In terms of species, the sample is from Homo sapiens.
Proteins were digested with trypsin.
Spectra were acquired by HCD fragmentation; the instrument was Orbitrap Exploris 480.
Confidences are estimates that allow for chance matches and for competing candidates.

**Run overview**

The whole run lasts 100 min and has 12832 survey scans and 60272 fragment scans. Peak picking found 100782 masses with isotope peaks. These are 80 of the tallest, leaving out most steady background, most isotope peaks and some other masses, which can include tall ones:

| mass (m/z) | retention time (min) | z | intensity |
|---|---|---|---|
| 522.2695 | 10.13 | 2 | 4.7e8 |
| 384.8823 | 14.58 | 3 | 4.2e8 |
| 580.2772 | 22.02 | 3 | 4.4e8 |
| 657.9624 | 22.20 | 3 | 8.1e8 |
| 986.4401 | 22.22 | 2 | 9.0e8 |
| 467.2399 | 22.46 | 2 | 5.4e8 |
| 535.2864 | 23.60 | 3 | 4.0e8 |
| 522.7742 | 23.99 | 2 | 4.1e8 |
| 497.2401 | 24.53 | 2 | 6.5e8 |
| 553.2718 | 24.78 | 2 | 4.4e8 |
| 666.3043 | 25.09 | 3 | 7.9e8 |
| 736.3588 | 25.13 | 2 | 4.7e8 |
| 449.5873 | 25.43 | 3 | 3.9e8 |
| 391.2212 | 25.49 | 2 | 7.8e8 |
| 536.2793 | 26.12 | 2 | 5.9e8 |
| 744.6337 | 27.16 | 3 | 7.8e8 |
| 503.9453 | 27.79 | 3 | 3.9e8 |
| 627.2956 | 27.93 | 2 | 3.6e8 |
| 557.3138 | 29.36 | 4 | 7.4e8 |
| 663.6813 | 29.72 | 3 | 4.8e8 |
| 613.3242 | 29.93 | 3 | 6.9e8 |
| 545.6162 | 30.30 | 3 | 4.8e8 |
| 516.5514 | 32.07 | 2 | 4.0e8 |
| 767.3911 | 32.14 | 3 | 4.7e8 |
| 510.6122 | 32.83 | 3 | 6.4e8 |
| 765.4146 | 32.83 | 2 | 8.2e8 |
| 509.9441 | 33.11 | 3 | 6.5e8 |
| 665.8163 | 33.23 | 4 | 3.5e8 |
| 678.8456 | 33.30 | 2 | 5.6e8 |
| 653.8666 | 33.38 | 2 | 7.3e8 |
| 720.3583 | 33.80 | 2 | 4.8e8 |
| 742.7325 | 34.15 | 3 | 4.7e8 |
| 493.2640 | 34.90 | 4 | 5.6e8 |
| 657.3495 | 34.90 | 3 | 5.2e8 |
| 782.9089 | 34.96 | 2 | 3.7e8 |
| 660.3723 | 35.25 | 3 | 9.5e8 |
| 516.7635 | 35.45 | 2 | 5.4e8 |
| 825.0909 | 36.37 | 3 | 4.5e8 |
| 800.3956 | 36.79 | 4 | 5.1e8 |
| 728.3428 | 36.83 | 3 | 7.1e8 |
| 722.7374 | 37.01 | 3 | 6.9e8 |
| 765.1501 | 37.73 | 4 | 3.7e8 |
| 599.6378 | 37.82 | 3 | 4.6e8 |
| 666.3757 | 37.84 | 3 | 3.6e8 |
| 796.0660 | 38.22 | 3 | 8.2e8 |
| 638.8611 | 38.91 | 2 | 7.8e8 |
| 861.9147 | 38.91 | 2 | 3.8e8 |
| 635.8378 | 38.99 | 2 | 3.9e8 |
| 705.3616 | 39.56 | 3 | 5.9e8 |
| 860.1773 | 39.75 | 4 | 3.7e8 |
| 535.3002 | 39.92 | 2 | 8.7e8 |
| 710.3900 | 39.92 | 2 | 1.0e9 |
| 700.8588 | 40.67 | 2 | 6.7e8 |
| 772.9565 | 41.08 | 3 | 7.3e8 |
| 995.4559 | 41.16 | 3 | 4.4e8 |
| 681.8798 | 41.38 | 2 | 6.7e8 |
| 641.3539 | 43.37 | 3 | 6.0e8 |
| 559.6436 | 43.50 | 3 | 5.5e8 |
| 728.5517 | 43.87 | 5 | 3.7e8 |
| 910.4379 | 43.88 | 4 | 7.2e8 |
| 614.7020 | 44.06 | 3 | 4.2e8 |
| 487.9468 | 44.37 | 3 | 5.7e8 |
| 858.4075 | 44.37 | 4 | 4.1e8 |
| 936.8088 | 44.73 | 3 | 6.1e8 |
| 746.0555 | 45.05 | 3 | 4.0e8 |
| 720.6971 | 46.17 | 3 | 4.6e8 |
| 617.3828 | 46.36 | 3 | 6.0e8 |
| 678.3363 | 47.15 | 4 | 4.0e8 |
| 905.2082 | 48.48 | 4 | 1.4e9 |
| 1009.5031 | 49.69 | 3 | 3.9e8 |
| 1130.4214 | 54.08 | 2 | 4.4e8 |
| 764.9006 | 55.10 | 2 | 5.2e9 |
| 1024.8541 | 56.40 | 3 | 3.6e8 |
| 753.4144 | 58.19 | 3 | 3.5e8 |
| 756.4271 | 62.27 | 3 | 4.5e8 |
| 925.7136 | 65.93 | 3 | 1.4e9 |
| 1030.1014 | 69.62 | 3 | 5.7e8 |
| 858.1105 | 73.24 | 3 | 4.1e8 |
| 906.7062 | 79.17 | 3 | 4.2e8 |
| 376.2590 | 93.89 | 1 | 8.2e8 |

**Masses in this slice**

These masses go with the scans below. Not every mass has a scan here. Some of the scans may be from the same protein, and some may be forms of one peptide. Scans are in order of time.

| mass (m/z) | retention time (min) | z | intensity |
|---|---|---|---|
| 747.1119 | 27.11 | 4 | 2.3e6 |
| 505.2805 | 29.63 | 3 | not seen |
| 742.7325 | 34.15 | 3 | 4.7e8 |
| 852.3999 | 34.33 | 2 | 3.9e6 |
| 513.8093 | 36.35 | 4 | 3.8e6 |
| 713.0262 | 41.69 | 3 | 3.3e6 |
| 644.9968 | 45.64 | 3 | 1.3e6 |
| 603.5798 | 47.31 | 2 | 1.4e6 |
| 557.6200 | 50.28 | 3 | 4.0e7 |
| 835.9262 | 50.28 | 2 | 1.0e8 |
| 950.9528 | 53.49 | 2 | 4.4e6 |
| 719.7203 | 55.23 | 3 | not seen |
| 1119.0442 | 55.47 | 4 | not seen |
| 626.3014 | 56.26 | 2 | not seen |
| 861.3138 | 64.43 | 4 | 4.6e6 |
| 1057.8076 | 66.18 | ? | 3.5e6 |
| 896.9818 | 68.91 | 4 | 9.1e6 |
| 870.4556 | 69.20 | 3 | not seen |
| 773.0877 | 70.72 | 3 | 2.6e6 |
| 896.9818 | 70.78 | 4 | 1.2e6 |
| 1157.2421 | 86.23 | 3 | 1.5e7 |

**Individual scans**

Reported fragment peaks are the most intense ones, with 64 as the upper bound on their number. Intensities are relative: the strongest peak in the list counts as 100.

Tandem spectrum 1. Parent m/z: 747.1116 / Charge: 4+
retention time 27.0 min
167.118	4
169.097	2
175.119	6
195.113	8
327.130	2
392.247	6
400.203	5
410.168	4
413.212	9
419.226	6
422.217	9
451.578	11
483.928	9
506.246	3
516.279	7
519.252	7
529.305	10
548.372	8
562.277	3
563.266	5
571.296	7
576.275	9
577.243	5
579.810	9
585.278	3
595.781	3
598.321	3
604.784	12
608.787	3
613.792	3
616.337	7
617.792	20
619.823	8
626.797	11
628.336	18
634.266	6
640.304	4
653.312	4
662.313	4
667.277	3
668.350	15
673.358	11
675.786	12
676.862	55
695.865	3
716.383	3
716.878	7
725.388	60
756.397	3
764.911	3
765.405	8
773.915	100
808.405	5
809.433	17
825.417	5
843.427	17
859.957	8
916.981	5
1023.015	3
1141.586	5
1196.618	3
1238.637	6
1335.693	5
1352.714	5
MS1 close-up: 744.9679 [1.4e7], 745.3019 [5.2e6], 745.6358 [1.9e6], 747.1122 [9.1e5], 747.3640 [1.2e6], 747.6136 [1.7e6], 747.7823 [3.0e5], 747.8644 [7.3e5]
What each peak is: y1 = 175.119 | y7 = 808.405 | y10²⁺ = 579.810 | y11²⁺ = 628.336 | y11³⁺ = 419.226 | y12 = 1352.714 | y12²⁺ = 676.862 | y12³⁺ = 451.578 | y13²⁺ = 725.388 | y13³⁺ = 483.928 | y14²⁺ = 773.915 | y14³⁺ = 516.279 | y15²⁺ = 809.433 | y16²⁺ = 859.957 | y17²⁺ = 916.981 | y19²⁺ = 1023.015 | b1 = 392.247 | b2 = 529.305 | b3 = 616.337 | b4 = 673.358 | b8²⁺ = 577.243 | b9²⁺ = 634.266 | y10-NH3 = 1141.586 | y10-NH3²⁺ = 571.296 | y11-NH3 = 1238.637 | y11-NH3²⁺ = 619.823 | y12-NH3 = 1335.693 | y12-NH3²⁺ = 668.350 | y13-H2O²⁺ = 716.383 | y13-NH3²⁺ = 716.878 | y14-H2O²⁺ = 764.911 | y14-NH3²⁺ = 765.405 | b3-H2O = 598.321 | b5-H2O = 756.397 | b6-H3PO4 = 843.427 | b6-H3PO4²⁺ = 422.217 | b9-H3PO4²⁺ = 585.278 | b10-H2O²⁺ = 675.786 | int(PP-CO) = 167.118 | int(AP) = 169.097 | int(PP) = 195.113 | int(PDN) = 327.130
Call: (tmtpro)-SHSGTS(ph)PDNTAPPPPPPRPQPSHSR
Conf.: 85%
Close rivals: (tmtpro)-SHSGT(ph)SPDNTAPPPPPPRPQPSHSR 10%
The peaks do not settle the modification site.
Source protein: RalBP1-associated Eps domain-containing protein 1 (REPS1, Q96D71)

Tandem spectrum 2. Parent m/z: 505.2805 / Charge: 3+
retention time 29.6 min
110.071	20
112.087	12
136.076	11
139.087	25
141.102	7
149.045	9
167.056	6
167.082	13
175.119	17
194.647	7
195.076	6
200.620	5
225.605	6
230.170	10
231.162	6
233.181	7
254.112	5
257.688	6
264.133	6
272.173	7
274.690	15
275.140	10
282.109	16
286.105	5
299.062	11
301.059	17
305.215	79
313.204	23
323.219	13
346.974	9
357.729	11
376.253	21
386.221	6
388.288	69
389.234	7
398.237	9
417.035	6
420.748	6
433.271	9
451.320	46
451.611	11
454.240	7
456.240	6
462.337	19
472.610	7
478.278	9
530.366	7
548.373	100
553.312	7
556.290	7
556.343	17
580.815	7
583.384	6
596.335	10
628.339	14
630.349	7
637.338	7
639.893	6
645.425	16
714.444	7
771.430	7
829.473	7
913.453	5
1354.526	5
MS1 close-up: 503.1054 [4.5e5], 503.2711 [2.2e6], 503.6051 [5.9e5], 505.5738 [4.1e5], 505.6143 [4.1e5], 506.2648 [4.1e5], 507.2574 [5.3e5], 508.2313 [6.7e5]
What each peak is: y1 = 451.320 | y2 = 548.373 | y2²⁺ = 274.690 | y3 = 645.425 | y3²⁺ = 323.219 | b1 = 376.253 | b2 = 433.271 | y4-H3PO4 = 714.444 | y4-H3PO4²⁺ = 357.729 | b6-H3PO4 = 771.430 | whole tag = 305.215
Call: (tmtpro)-AGPATS(ph)PPK(tmtpro)
Conf.: 95%
Source protein: Nucleolar pre-ribosomal-associated protein 1 (URB1, O60287)

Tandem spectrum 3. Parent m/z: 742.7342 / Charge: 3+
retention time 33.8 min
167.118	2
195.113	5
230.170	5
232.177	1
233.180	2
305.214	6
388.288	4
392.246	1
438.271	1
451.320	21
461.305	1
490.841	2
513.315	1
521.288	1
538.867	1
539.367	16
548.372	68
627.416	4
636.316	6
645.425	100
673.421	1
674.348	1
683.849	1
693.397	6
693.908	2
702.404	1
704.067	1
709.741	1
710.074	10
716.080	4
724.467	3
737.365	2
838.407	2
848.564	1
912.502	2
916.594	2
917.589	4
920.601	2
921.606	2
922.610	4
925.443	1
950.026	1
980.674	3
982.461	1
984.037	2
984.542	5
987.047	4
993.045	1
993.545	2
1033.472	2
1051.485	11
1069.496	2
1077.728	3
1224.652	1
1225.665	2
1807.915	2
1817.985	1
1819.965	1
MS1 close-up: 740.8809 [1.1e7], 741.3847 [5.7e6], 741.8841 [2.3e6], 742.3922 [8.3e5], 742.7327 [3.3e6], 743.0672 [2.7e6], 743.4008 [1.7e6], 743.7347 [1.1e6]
What each peak is: -
Call: unidentified

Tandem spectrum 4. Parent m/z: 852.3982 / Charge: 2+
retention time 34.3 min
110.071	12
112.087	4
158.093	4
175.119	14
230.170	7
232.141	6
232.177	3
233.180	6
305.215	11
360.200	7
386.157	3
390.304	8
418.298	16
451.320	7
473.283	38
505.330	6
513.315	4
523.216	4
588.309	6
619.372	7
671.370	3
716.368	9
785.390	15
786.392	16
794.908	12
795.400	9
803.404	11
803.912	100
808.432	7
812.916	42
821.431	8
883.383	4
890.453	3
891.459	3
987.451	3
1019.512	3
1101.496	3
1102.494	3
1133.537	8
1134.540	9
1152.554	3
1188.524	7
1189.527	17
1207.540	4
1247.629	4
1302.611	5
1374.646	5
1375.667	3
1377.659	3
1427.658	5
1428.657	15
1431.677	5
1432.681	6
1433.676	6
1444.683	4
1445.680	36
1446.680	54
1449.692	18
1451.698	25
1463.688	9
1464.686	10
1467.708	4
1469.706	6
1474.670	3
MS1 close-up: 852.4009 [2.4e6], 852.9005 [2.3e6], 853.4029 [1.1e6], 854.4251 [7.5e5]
What each peak is: y1 = 175.119 | y2 = 232.141 | y3 = 360.200 | y4 = 473.283 | y5 = 588.309 | y6 = 716.368 | b1 = 418.298 | b2 = 505.330 | b3 = 619.372 | b5 = 821.431 | y1-NH3 = 158.093 | y7-H3PO4 = 785.390 | y9-H3PO4 = 987.451 | y10-H3PO4 = 1101.496 | y11-H3PO4 = 1188.524 | b6-H3PO4 = 890.453 | b8-H3PO4 = 1133.537 | a1 = 390.304 | prec-H3PO4²⁺ = 803.404 | R-NH3 immonium = 112.087 | whole tag = 305.215 | b6-H3PO4+i = 891.459 | y10-H3PO4+i = 1102.494 | b8-H3PO4+i = 1134.540
Call: (tmtpro)-LSNSDS(ph)QDIQGR
Conf.: 95%
Source protein: TRAF-type zinc finger domain-containing protein 1 (TRAFD1, O14545)

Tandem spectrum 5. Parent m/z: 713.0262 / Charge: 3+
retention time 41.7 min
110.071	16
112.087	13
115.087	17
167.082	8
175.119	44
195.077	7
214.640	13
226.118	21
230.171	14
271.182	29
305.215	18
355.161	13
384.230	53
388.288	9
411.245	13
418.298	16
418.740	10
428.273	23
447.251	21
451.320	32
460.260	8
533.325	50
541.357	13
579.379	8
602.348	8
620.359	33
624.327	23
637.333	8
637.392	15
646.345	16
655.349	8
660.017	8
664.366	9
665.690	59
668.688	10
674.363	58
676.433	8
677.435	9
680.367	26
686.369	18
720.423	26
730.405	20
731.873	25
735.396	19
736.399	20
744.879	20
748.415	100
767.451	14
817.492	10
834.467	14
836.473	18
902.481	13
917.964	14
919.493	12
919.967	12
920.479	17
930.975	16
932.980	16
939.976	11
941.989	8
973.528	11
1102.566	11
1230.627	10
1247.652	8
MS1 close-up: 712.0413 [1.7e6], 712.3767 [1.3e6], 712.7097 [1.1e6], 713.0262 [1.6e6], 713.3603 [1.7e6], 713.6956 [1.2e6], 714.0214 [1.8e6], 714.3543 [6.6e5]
What each peak is: y1 = 175.119 | y3 = 428.273 | y3²⁺ = 214.640 | y4 = 541.357 | y4²⁺ = 271.182 | y6 = 767.451 | y6²⁺ = 384.230 | b1 = 418.298 | b2 = 533.325 | b3 = 620.359 | b4 = 748.415 | b6 = 973.528 | b7 = 1102.566 | y3-NH3 = 411.245 | y7-H3PO4 = 836.473 | y7-H3PO4²⁺ = 418.740 | y11-H3PO4²⁺ = 646.345 | b3-H2O = 602.348 | b4-H2O = 730.405 | a4 = 720.423 | prec-H3PO4³⁺ = 680.367 | int(QP) = 226.118 | int(PQE) = 355.161 | R-NH3 immonium = 112.087 | whole tag = 305.215
Call: (tmtpro)-LDSQPQETS(ph)PELPRR
Conf.: 99%
Source protein: TRAF-type zinc finger domain-containing protein 1 (TRAFD1, O14545)

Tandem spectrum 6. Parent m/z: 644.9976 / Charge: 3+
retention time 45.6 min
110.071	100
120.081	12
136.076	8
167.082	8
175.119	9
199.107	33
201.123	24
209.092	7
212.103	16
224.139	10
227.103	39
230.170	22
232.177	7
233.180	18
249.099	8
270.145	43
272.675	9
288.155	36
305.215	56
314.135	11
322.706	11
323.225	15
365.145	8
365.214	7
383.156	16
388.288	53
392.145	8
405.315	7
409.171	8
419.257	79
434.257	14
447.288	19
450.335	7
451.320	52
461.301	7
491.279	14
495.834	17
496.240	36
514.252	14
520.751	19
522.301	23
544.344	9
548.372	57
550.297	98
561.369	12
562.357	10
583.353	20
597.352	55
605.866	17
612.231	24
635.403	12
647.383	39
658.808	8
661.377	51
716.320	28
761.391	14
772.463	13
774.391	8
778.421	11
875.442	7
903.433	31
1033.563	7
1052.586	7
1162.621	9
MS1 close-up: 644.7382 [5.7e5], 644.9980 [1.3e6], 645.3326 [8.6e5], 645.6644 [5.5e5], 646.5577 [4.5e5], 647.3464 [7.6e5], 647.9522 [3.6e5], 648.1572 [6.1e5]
What each peak is: y5 = 612.231 | b1 = 419.257 | b2 = 550.297 | b4 = 761.391 | b5²⁺ = 597.352 | b6²⁺ = 661.377 | y2-H3PO4 = 201.123 | y3-H3PO4 = 288.155 | y5-H3PO4 = 514.252 | a2 = 522.301 | int(PES) = 314.135 | int(PNK(tmtpro)Q) = 772.463 | whole tag = 305.215
Call: (tmtpro)-NMPNK(tmtpro)QPESS(ph)L
Conf.: 85%
Close rivals: (tmtpro)-NMPNK(tmtpro)QPES(ph)SL 15%
The peaks do not settle the modification site.
Source protein: Proton-coupled zinc antiporter SLC30A1 (SLC30A1, Q9Y6M5)

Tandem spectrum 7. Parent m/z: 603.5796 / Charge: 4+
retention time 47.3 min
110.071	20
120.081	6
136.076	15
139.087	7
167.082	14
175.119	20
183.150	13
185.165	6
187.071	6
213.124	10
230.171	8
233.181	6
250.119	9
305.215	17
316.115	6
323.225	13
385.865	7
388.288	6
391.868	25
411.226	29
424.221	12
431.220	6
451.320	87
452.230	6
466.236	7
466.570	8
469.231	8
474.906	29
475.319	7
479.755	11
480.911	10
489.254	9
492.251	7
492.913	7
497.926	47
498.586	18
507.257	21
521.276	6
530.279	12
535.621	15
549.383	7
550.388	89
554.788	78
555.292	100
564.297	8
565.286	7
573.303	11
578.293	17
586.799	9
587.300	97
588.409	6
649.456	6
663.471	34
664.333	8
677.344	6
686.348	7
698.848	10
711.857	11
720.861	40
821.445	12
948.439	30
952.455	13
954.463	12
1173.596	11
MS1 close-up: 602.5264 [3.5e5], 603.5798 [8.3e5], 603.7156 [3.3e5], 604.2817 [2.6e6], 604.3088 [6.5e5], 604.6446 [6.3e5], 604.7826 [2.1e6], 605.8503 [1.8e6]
What each peak is: y1 = 451.320 | y2 = 550.388 | y3 = 663.471 | b5 = 821.445 | b5²⁺ = 411.226 | b6²⁺ = 479.755 | b7²⁺ = 530.279 | b8 = 1173.596 | b8²⁺ = 587.300 | b8³⁺ = 391.868 | b9³⁺ = 424.221 | b10²⁺ = 686.348 | b7-H2O²⁺ = 521.276 | b8-H2O²⁺ = 578.293 | b10-H2O²⁺ = 677.344 | b11-H3PO4²⁺ = 720.861 | H immonium = 110.071 | whole tag = 305.215
Call: (tmtpro)-RTGSDHTNPTS(ph)PLLVK(tmtpro)
Conf.: 85%
Close rivals: (tmtpro)-RTGSDHTNPT(ph)SPLLVK(tmtpro) 15%
The peaks do not settle the modification site.
Source protein: RalBP1-associated Eps domain-containing protein 1 (REPS1, Q96D71)

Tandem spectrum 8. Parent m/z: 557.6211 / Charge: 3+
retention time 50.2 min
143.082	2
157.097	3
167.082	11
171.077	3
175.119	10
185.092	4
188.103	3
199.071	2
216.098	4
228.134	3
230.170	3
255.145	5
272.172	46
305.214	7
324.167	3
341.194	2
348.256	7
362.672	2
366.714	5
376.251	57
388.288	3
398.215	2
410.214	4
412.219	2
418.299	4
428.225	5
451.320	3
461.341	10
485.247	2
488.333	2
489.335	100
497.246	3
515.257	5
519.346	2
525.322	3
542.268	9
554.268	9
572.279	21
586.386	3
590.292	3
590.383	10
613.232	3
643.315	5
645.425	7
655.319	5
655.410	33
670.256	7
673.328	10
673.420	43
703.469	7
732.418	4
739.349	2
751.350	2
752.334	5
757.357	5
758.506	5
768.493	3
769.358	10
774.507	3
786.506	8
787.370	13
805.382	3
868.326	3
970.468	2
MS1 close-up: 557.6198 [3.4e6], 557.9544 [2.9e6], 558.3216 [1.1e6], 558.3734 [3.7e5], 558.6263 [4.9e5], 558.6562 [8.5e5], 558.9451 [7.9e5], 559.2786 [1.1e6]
What each peak is: y1 = 175.119 | y2 = 272.172 | y5 = 613.232 | y6 = 670.256 | b1 = 376.251 | b2 = 489.335 | b3 = 586.386 | b4 = 673.420 | b5 = 786.506 | y2-NH3 = 255.145 | y3-H3PO4 = 341.194 | y4-H3PO4 = 428.225 | y5-H3PO4 = 515.257 | y6-H3PO4 = 572.279 | y7-H3PO4 = 673.328 | y8-H3PO4 = 787.370 | y8-NH3 = 868.326 | b4-H2O = 655.410 | b5-H2O = 768.493 | a1 = 348.256 | a2 = 461.341 | a4 = 645.425 | a5 = 758.506 | int(PS-CO) = 157.097 | int(PS-H2O) = 167.082 | int(PS) = 185.092 | int(NT-CO) = 188.103 | int(NT) = 216.098 | int(LN) = 228.134 | int(PSLN) = 412.219 | whole tag = 305.214
Call: (tmtpro)-ALPSLNTGSSS(ph)PR
Conf.: 95%
Source protein: TRAF-type zinc finger domain-containing protein 1 (TRAFD1, O14545)

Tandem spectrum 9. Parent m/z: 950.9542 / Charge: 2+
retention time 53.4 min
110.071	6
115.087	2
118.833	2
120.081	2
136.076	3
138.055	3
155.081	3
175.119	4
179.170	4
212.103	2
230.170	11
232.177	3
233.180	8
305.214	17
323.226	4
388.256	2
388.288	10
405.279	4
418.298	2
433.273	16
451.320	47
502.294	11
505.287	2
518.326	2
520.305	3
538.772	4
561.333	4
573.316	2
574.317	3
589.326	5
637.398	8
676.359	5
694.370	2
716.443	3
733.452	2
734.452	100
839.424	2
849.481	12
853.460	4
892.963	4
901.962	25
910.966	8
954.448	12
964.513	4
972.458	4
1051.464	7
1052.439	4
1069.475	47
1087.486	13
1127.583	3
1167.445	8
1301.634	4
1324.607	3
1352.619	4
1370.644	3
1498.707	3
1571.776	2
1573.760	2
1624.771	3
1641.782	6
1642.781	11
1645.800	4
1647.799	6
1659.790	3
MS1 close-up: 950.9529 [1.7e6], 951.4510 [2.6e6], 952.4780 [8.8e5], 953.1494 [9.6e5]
What each peak is: y1 = 451.320 | y2 = 637.398 | y3 = 734.452 | y4 = 849.481 | y5 = 964.513 | y6 = 1127.583 | b1 = 433.273 | b2 = 520.305 | b6 = 1052.439 | b7 = 1167.445 | y3-H2O = 716.443 | y9-H3PO4 = 1370.644 | b2-H2O = 502.294 | b3-H3PO4 = 589.326 | b4-H3PO4 = 676.359 | b5-H3PO4 = 839.424 | b6-H3PO4 = 954.448 | b7-H3PO4 = 1069.475 | b9-H3PO4 = 1352.619 | a1 = 405.279 | prec-H3PO4²⁺ = 901.962 | Y immonium = 136.076 | whole tag = 305.214
Call: (tmtpro)-QSS(ph)SYDDPWK(tmtpro)
Conf.: 45%
Close rivals: (tmtpro)-QS(ph)SSYDDPWK(tmtpro) 35%; (tmtpro)-QSSS(ph)YDDPWK(tmtpro) 20%
The peaks do not settle the modification site.
Source protein: RalBP1-associated Eps domain-containing protein 1 (REPS1, Q96D71)

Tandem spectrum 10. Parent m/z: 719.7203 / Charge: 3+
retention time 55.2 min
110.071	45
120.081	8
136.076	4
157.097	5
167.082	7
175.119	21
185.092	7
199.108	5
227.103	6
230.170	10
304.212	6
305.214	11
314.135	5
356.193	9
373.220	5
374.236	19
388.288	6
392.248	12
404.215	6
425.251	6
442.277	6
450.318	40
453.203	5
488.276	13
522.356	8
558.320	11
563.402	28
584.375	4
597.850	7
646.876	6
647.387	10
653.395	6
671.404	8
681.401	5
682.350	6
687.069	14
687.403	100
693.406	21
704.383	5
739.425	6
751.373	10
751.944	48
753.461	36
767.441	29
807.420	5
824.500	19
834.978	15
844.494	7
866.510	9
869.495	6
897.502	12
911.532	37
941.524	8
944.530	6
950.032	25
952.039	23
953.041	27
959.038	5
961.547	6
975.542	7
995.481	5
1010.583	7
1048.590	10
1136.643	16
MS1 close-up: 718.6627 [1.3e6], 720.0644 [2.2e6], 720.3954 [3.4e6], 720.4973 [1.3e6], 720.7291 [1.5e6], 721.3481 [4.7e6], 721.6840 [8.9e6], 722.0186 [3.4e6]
What each peak is: y1 = 175.119 | y4 = 442.277 | y7 = 753.461 | y8 = 824.500 | y9 = 911.532 | y10 = 1048.590 | b3 = 682.350 | b6 = 995.481 | b12²⁺ = 807.420 | y4-NH3 = 425.251 | b3-H3PO4 = 584.375 | b4-H3PO4 = 671.404 | b4-H2O = 751.373 | b6-H3PO4 = 897.502 | b7-H3PO4 = 1010.583 | int(SPE) = 314.135 | H immonium = 110.071 | whole tag = 305.214
Call: (tmtpro)-S(ph)PISPELHSAPLTPVAR selected as M+1
Conf.: 90%
Close rivals: (tmtpro)-SPIS(ph)PELHSAPLTPVAR selected as M+1 10%
The peaks do not settle the modification site.
Source protein: KAT8 regulatory NSL complex subunit 1 (KANSL1, Q7Z3B3)

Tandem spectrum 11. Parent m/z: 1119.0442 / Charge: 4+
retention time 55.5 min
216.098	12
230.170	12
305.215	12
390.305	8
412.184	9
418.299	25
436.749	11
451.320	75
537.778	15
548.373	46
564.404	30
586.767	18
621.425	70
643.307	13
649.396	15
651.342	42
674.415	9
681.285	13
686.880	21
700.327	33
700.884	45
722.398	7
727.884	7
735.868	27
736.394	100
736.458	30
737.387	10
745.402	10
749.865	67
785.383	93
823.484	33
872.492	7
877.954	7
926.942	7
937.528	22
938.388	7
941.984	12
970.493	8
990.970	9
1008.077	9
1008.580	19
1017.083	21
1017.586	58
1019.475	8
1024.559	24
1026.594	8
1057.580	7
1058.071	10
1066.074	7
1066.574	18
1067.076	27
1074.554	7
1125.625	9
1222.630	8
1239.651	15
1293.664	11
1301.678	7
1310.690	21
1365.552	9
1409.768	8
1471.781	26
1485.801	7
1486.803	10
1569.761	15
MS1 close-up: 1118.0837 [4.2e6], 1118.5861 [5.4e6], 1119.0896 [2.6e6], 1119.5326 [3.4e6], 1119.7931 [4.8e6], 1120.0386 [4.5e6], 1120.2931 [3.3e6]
What each peak is: y1 = 451.320 | y2 = 564.404 | y3 = 621.425 | b3 = 649.396 | b8²⁺ = 586.767 | b9²⁺ = 643.307 | b10²⁺ = 700.327 | b11²⁺ = 749.865 | b12 = 1569.761 | b12²⁺ = 785.383 | b15²⁺ = 926.942 | b16²⁺ = 990.970 | b17²⁺ = 1019.475 | b6-H3PO4 = 872.492 | b6-H3PO4²⁺ = 436.749 | b8-H3PO4 = 1074.554 | b8-H3PO4²⁺ = 537.778 | b10-H3PO4 = 1301.678 | b10-H3PO4²⁺ = 651.342 | b12-H3PO4 = 1471.781 | b12-H3PO4²⁺ = 736.394 | b15-H3PO4²⁺ = 877.954 | b16-H3PO4²⁺ = 941.984 | b17-H3PO4²⁺ = 970.493 | int(TN) = 216.098 | int(PGEQ) = 412.184 | whole tag = 305.215
Call: (tmtpro)-STRPGS(ph)SDINVAPGEQGPDQEETNTLVANTSNSNGLK(tmtpro)
Conf.: 80%
Close rivals: (tmtpro)-STRPGSS(ph)DINVAPGEQGPDQEETNTLVANTSNSNGLK(tmtpro) 5%
The peaks do not settle the modification site.
Source protein: Proton-coupled zinc antiporter SLC30A1 (SLC30A1, Q9Y6M5)

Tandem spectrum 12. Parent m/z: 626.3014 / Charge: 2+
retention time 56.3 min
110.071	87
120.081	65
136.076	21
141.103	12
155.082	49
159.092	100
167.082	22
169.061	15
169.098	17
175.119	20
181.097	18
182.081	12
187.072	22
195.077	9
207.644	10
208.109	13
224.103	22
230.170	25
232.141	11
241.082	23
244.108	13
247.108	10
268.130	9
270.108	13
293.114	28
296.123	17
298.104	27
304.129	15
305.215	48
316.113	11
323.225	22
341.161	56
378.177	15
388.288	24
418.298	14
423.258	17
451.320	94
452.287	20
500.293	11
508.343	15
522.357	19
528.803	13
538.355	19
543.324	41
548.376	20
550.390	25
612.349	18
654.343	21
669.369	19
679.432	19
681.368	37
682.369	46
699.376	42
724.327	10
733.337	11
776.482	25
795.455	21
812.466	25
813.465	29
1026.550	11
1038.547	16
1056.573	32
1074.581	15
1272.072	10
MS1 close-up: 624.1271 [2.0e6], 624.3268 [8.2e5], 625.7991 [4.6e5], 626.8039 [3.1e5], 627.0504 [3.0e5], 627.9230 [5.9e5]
What each peak is: -
Call: unassigned

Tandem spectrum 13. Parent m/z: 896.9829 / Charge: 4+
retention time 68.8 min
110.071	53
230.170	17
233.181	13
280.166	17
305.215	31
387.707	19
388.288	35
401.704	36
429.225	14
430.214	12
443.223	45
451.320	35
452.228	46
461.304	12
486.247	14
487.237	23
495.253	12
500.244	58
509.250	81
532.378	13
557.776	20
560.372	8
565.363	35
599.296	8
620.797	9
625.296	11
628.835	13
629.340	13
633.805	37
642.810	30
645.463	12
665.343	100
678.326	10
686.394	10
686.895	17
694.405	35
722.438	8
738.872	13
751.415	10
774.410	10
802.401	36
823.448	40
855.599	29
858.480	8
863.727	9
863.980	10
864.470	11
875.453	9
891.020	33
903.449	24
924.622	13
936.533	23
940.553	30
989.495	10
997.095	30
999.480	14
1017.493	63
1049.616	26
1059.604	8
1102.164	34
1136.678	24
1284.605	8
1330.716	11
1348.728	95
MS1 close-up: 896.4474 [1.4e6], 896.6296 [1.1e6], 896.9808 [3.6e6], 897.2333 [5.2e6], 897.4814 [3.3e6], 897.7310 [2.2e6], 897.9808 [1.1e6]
What each peak is: y1 = 451.320 | y2 = 565.363 | y3 = 694.405 | y4 = 823.448 | y5 = 936.533 | y6 = 1049.616 | y9 = 1348.728 | y10²⁺ = 891.020 | y11²⁺ = 940.553 | y12²⁺ = 997.095 | y14²⁺ = 1102.164 | b4 = 665.343 | b5 = 802.401 | b5²⁺ = 401.704 | b6 = 903.449 | b6²⁺ = 452.228 | b7 = 1017.493 | b7²⁺ = 509.250 | b8²⁺ = 557.776 | y9-H2O = 1330.716 | y15-H3PO4²⁺ = 1136.678 | b6-H2O²⁺ = 443.223 | b7-H2O = 999.480 | b7-H2O²⁺ = 500.244 | b9-H2O²⁺ = 599.296 | b10-H3PO4 = 1284.605 | b10-H3PO4²⁺ = 642.810 | a5 = 774.410 | a6 = 875.453 | a7 = 989.495 | int(VK(tmtpro)) = 532.378 | int(LVK(tmtpro)) = 645.463 | int(PLLVK(tmtpro)) = 855.599 | H immonium = 110.071 | whole tag = 305.215
Call: (tmtpro)-TGSDHTNPTS(ph)PLLVK(tmtpro)PSDLLEENK(tmtpro)
Conf.: 80%
Close rivals: (tmtpro)-TGSDHTNPT(ph)SPLLVK(tmtpro)PSDLLEENK(tmtpro) 15%
The peaks do not settle the modification site.
Source protein: RalBP1-associated Eps domain-containing protein 1 (REPS1, Q96D71)

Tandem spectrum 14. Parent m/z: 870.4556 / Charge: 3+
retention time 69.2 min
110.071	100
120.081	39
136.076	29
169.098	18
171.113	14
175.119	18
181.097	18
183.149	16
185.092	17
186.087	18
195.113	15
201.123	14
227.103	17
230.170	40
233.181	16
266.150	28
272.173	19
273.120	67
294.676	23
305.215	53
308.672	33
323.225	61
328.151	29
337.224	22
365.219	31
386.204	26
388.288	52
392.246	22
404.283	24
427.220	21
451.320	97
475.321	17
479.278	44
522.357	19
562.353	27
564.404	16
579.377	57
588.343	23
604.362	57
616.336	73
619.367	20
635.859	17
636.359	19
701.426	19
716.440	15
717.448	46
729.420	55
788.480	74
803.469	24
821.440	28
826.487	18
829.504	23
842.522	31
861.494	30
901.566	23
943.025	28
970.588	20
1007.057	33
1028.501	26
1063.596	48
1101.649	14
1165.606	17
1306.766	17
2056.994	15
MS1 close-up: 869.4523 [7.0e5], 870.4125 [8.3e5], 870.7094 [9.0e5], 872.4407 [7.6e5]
What each peak is: y1 = 175.119 | b1 = 404.283 | b2 = 475.321 | b3 = 562.353 | F immonium = 120.081 | Y immonium = 136.076 | whole tag = 305.215
Call: (tmtpro)-VASFSIPGS(ph)SSRYSLGPSLRR selected as M+1
Conf.: 15%
Close rivals: (tmtpro)-QGLEAEAAELQRS(ph)LLLQAER 10%
More than one sequence is compatible with the scan.

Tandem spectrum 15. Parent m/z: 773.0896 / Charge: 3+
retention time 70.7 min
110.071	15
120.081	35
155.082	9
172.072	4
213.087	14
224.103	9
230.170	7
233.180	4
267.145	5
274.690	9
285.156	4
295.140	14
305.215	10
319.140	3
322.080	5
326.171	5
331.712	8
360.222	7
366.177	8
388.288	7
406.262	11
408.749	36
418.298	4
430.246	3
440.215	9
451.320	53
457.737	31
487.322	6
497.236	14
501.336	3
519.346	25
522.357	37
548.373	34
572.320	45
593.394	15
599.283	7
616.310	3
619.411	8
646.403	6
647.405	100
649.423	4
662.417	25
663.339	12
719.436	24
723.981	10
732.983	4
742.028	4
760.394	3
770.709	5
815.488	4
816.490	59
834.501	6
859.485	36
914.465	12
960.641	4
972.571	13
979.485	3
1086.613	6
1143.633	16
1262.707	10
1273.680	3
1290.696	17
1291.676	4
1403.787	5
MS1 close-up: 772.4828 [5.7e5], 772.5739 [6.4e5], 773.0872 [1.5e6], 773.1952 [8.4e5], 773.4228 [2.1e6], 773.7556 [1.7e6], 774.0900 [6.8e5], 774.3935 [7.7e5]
What each peak is: y1 = 451.320 | y2 = 522.357 | y3 = 593.394 | y4 = 760.394 | y6 = 914.465 | y6²⁺ = 457.737 | b1 = 406.262 | b2 = 519.346 | b3 = 647.405 | b5 = 859.485 | b6 = 972.571 | b7 = 1086.613 | b8 = 1143.633 | b9 = 1290.696 | b10 = 1403.787 | y4-H3PO4 = 662.417 | y4-H3PO4²⁺ = 331.712 | y5-H3PO4 = 719.436 | y5-H3PO4²⁺ = 360.222 | y6-H3PO4 = 816.490 | y6-H3PO4²⁺ = 408.749 | b2-H2O = 501.336 | b9-NH3 = 1273.680 | a3 = 619.411 | a9 = 1262.707 | int(PG) = 155.082 | int(NG) = 172.072 | int(PD) = 213.087 | int(LNG) = 285.156 | int(NGF) = 319.140 | int(PGS(ph)) = 322.080 | int(PDL) = 326.171 | int(PDLN) = 440.215 | int(PDLNG) = 497.236 | F immonium = 120.081 | whole tag = 305.215
Call: (tmtpro)-TIQPDLNGFIPGS(ph)AAK(tmtpro)
Conf.: 99%
Source protein: RalBP1-associated Eps domain-containing protein 1 (REPS1, Q96D71)

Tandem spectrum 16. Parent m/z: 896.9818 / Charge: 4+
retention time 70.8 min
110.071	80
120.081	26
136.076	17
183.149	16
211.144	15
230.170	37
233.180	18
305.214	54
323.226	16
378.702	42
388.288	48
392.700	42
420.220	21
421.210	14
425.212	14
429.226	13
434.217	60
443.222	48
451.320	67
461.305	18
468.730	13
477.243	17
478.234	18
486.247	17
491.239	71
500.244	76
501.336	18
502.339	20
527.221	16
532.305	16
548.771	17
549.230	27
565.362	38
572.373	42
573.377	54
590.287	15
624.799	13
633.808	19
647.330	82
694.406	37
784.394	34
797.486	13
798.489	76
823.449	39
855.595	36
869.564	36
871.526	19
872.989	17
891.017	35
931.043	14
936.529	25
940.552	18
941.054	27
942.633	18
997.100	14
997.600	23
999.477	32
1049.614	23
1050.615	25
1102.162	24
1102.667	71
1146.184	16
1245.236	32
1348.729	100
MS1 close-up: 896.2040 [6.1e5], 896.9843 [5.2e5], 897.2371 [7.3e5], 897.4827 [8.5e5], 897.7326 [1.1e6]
What each peak is: y1 = 451.320 | y2 = 565.362 | y3 = 694.406 | y4 = 823.449 | y5 = 936.529 | y6 = 1049.614 | y9 = 1348.729 | y10²⁺ = 891.017 | y11²⁺ = 940.552 | y12²⁺ = 997.100 | y14²⁺ = 1102.162 | b7²⁺ = 549.230 | b3-H3PO4 = 532.305 | b4-H3PO4 = 647.330 | b5-H3PO4 = 784.394 | b5-H3PO4²⁺ = 392.700 | b6-H3PO4²⁺ = 443.222 | b7-H3PO4 = 999.477 | b7-H3PO4²⁺ = 500.244 | b8-H3PO4²⁺ = 548.771 | int(PL-CO) = 183.149 | int(PL) = 211.144 | int(PLLVK(tmtpro)) = 855.595 | H immonium = 110.071 | whole tag = 305.214 | y11²⁺+i = 941.054 | y12²⁺+i = 997.600 | y6+i = 1050.615
Call: (tmtpro)-TGS(ph)DHTNPTSPLLVK(tmtpro)PSDLLEENK(tmtpro)
Conf.: 50%
Close rivals: (tmtpro)-T(ph)GSDHTNPTSPLLVK(tmtpro)PSDLLEENK(tmtpro) 50%
The peaks do not settle the modification site.
Source protein: RalBP1-associated Eps domain-containing protein 1 (REPS1, Q96D71)

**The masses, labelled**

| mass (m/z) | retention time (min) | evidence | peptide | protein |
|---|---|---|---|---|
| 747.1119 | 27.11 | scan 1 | (tmtpro)-SHSGTS(ph)PDNTAPPPPPPRPQPSHSR (site uncertain) | REPS1 |
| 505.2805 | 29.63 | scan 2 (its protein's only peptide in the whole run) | (tmtpro)-AGPATS(ph)PPK(tmtpro) | URB1 (rests on one peptide) |
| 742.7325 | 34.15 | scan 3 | unknown | - |
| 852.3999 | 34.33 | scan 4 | (tmtpro)-LSNSDS(ph)QDIQGR | TRAFD1 |
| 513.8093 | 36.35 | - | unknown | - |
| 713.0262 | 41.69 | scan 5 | (tmtpro)-LDSQPQETS(ph)PELPRR | TRAFD1 |
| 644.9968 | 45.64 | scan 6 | (tmtpro)-NMPNK(tmtpro)QPESS(ph)L (site uncertain) | SLC30A1 |
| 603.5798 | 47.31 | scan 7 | (tmtpro)-RTGSDHTNPTS(ph)PLLVK(tmtpro) (site uncertain) | REPS1 |
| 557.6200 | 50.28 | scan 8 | (tmtpro)-ALPSLNTGSSS(ph)PR | TRAFD1 |
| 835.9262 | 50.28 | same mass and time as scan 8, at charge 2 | (tmtpro)-ALPSLNTGSSS(ph)PR | TRAFD1 |
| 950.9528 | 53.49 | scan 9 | (tmtpro)-QSS(ph)SYDDPWK(tmtpro) (site uncertain) | REPS1 |
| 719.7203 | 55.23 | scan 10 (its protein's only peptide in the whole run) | (tmtpro)-S(ph)PISPELHSAPLTPVAR selected as M+1 (site uncertain) | KANSL1 (rests on one peptide) |
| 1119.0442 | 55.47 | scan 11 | (tmtpro)-STRPGS(ph)SDINVAPGEQGPDQEETNTLVANTSNSNGLK(tmtpro) (site uncertain) | SLC30A1 |
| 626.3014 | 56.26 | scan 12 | unknown | - |
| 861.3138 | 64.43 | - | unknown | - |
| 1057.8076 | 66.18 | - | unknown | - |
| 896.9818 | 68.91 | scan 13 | (tmtpro)-TGSDHTNPTS(ph)PLLVK(tmtpro)PSDLLEENK(tmtpro) (site uncertain) | REPS1 |
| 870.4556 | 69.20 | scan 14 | (tmtpro)-VASFSIPGS(ph)SSRYSLGPSLRR selected as M+1 (only a guess) | - |
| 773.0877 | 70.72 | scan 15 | (tmtpro)-TIQPDLNGFIPGS(ph)AAK(tmtpro) | REPS1 |
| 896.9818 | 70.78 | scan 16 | (tmtpro)-TGS(ph)DHTNPTSPLLVK(tmtpro)PSDLLEENK(tmtpro) (site uncertain) | REPS1 |
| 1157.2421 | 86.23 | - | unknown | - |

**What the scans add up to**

- Scans 1, 7, 9, 13, 15 and 16: 5 peptides of RalBP1-associated Eps domain-containing protein 1 (REPS1, Q96D71). These scans cover residues 271-280, 295-310, 472-496 and 535-559 of its 796 residues.
- Scans 4, 5 and 8: 3 peptides of TRAF-type zinc finger domain-containing protein 1 (TRAFD1, O14545). These scans cover residues 317-329, 407-421 and 486-497 of its 582 residues.
- Scans 6 and 11: 2 peptides of Proton-coupled zinc antiporter SLC30A1 (SLC30A1, Q9Y6M5). These scans cover residues 167-203 and 497-507 of its 507 residues.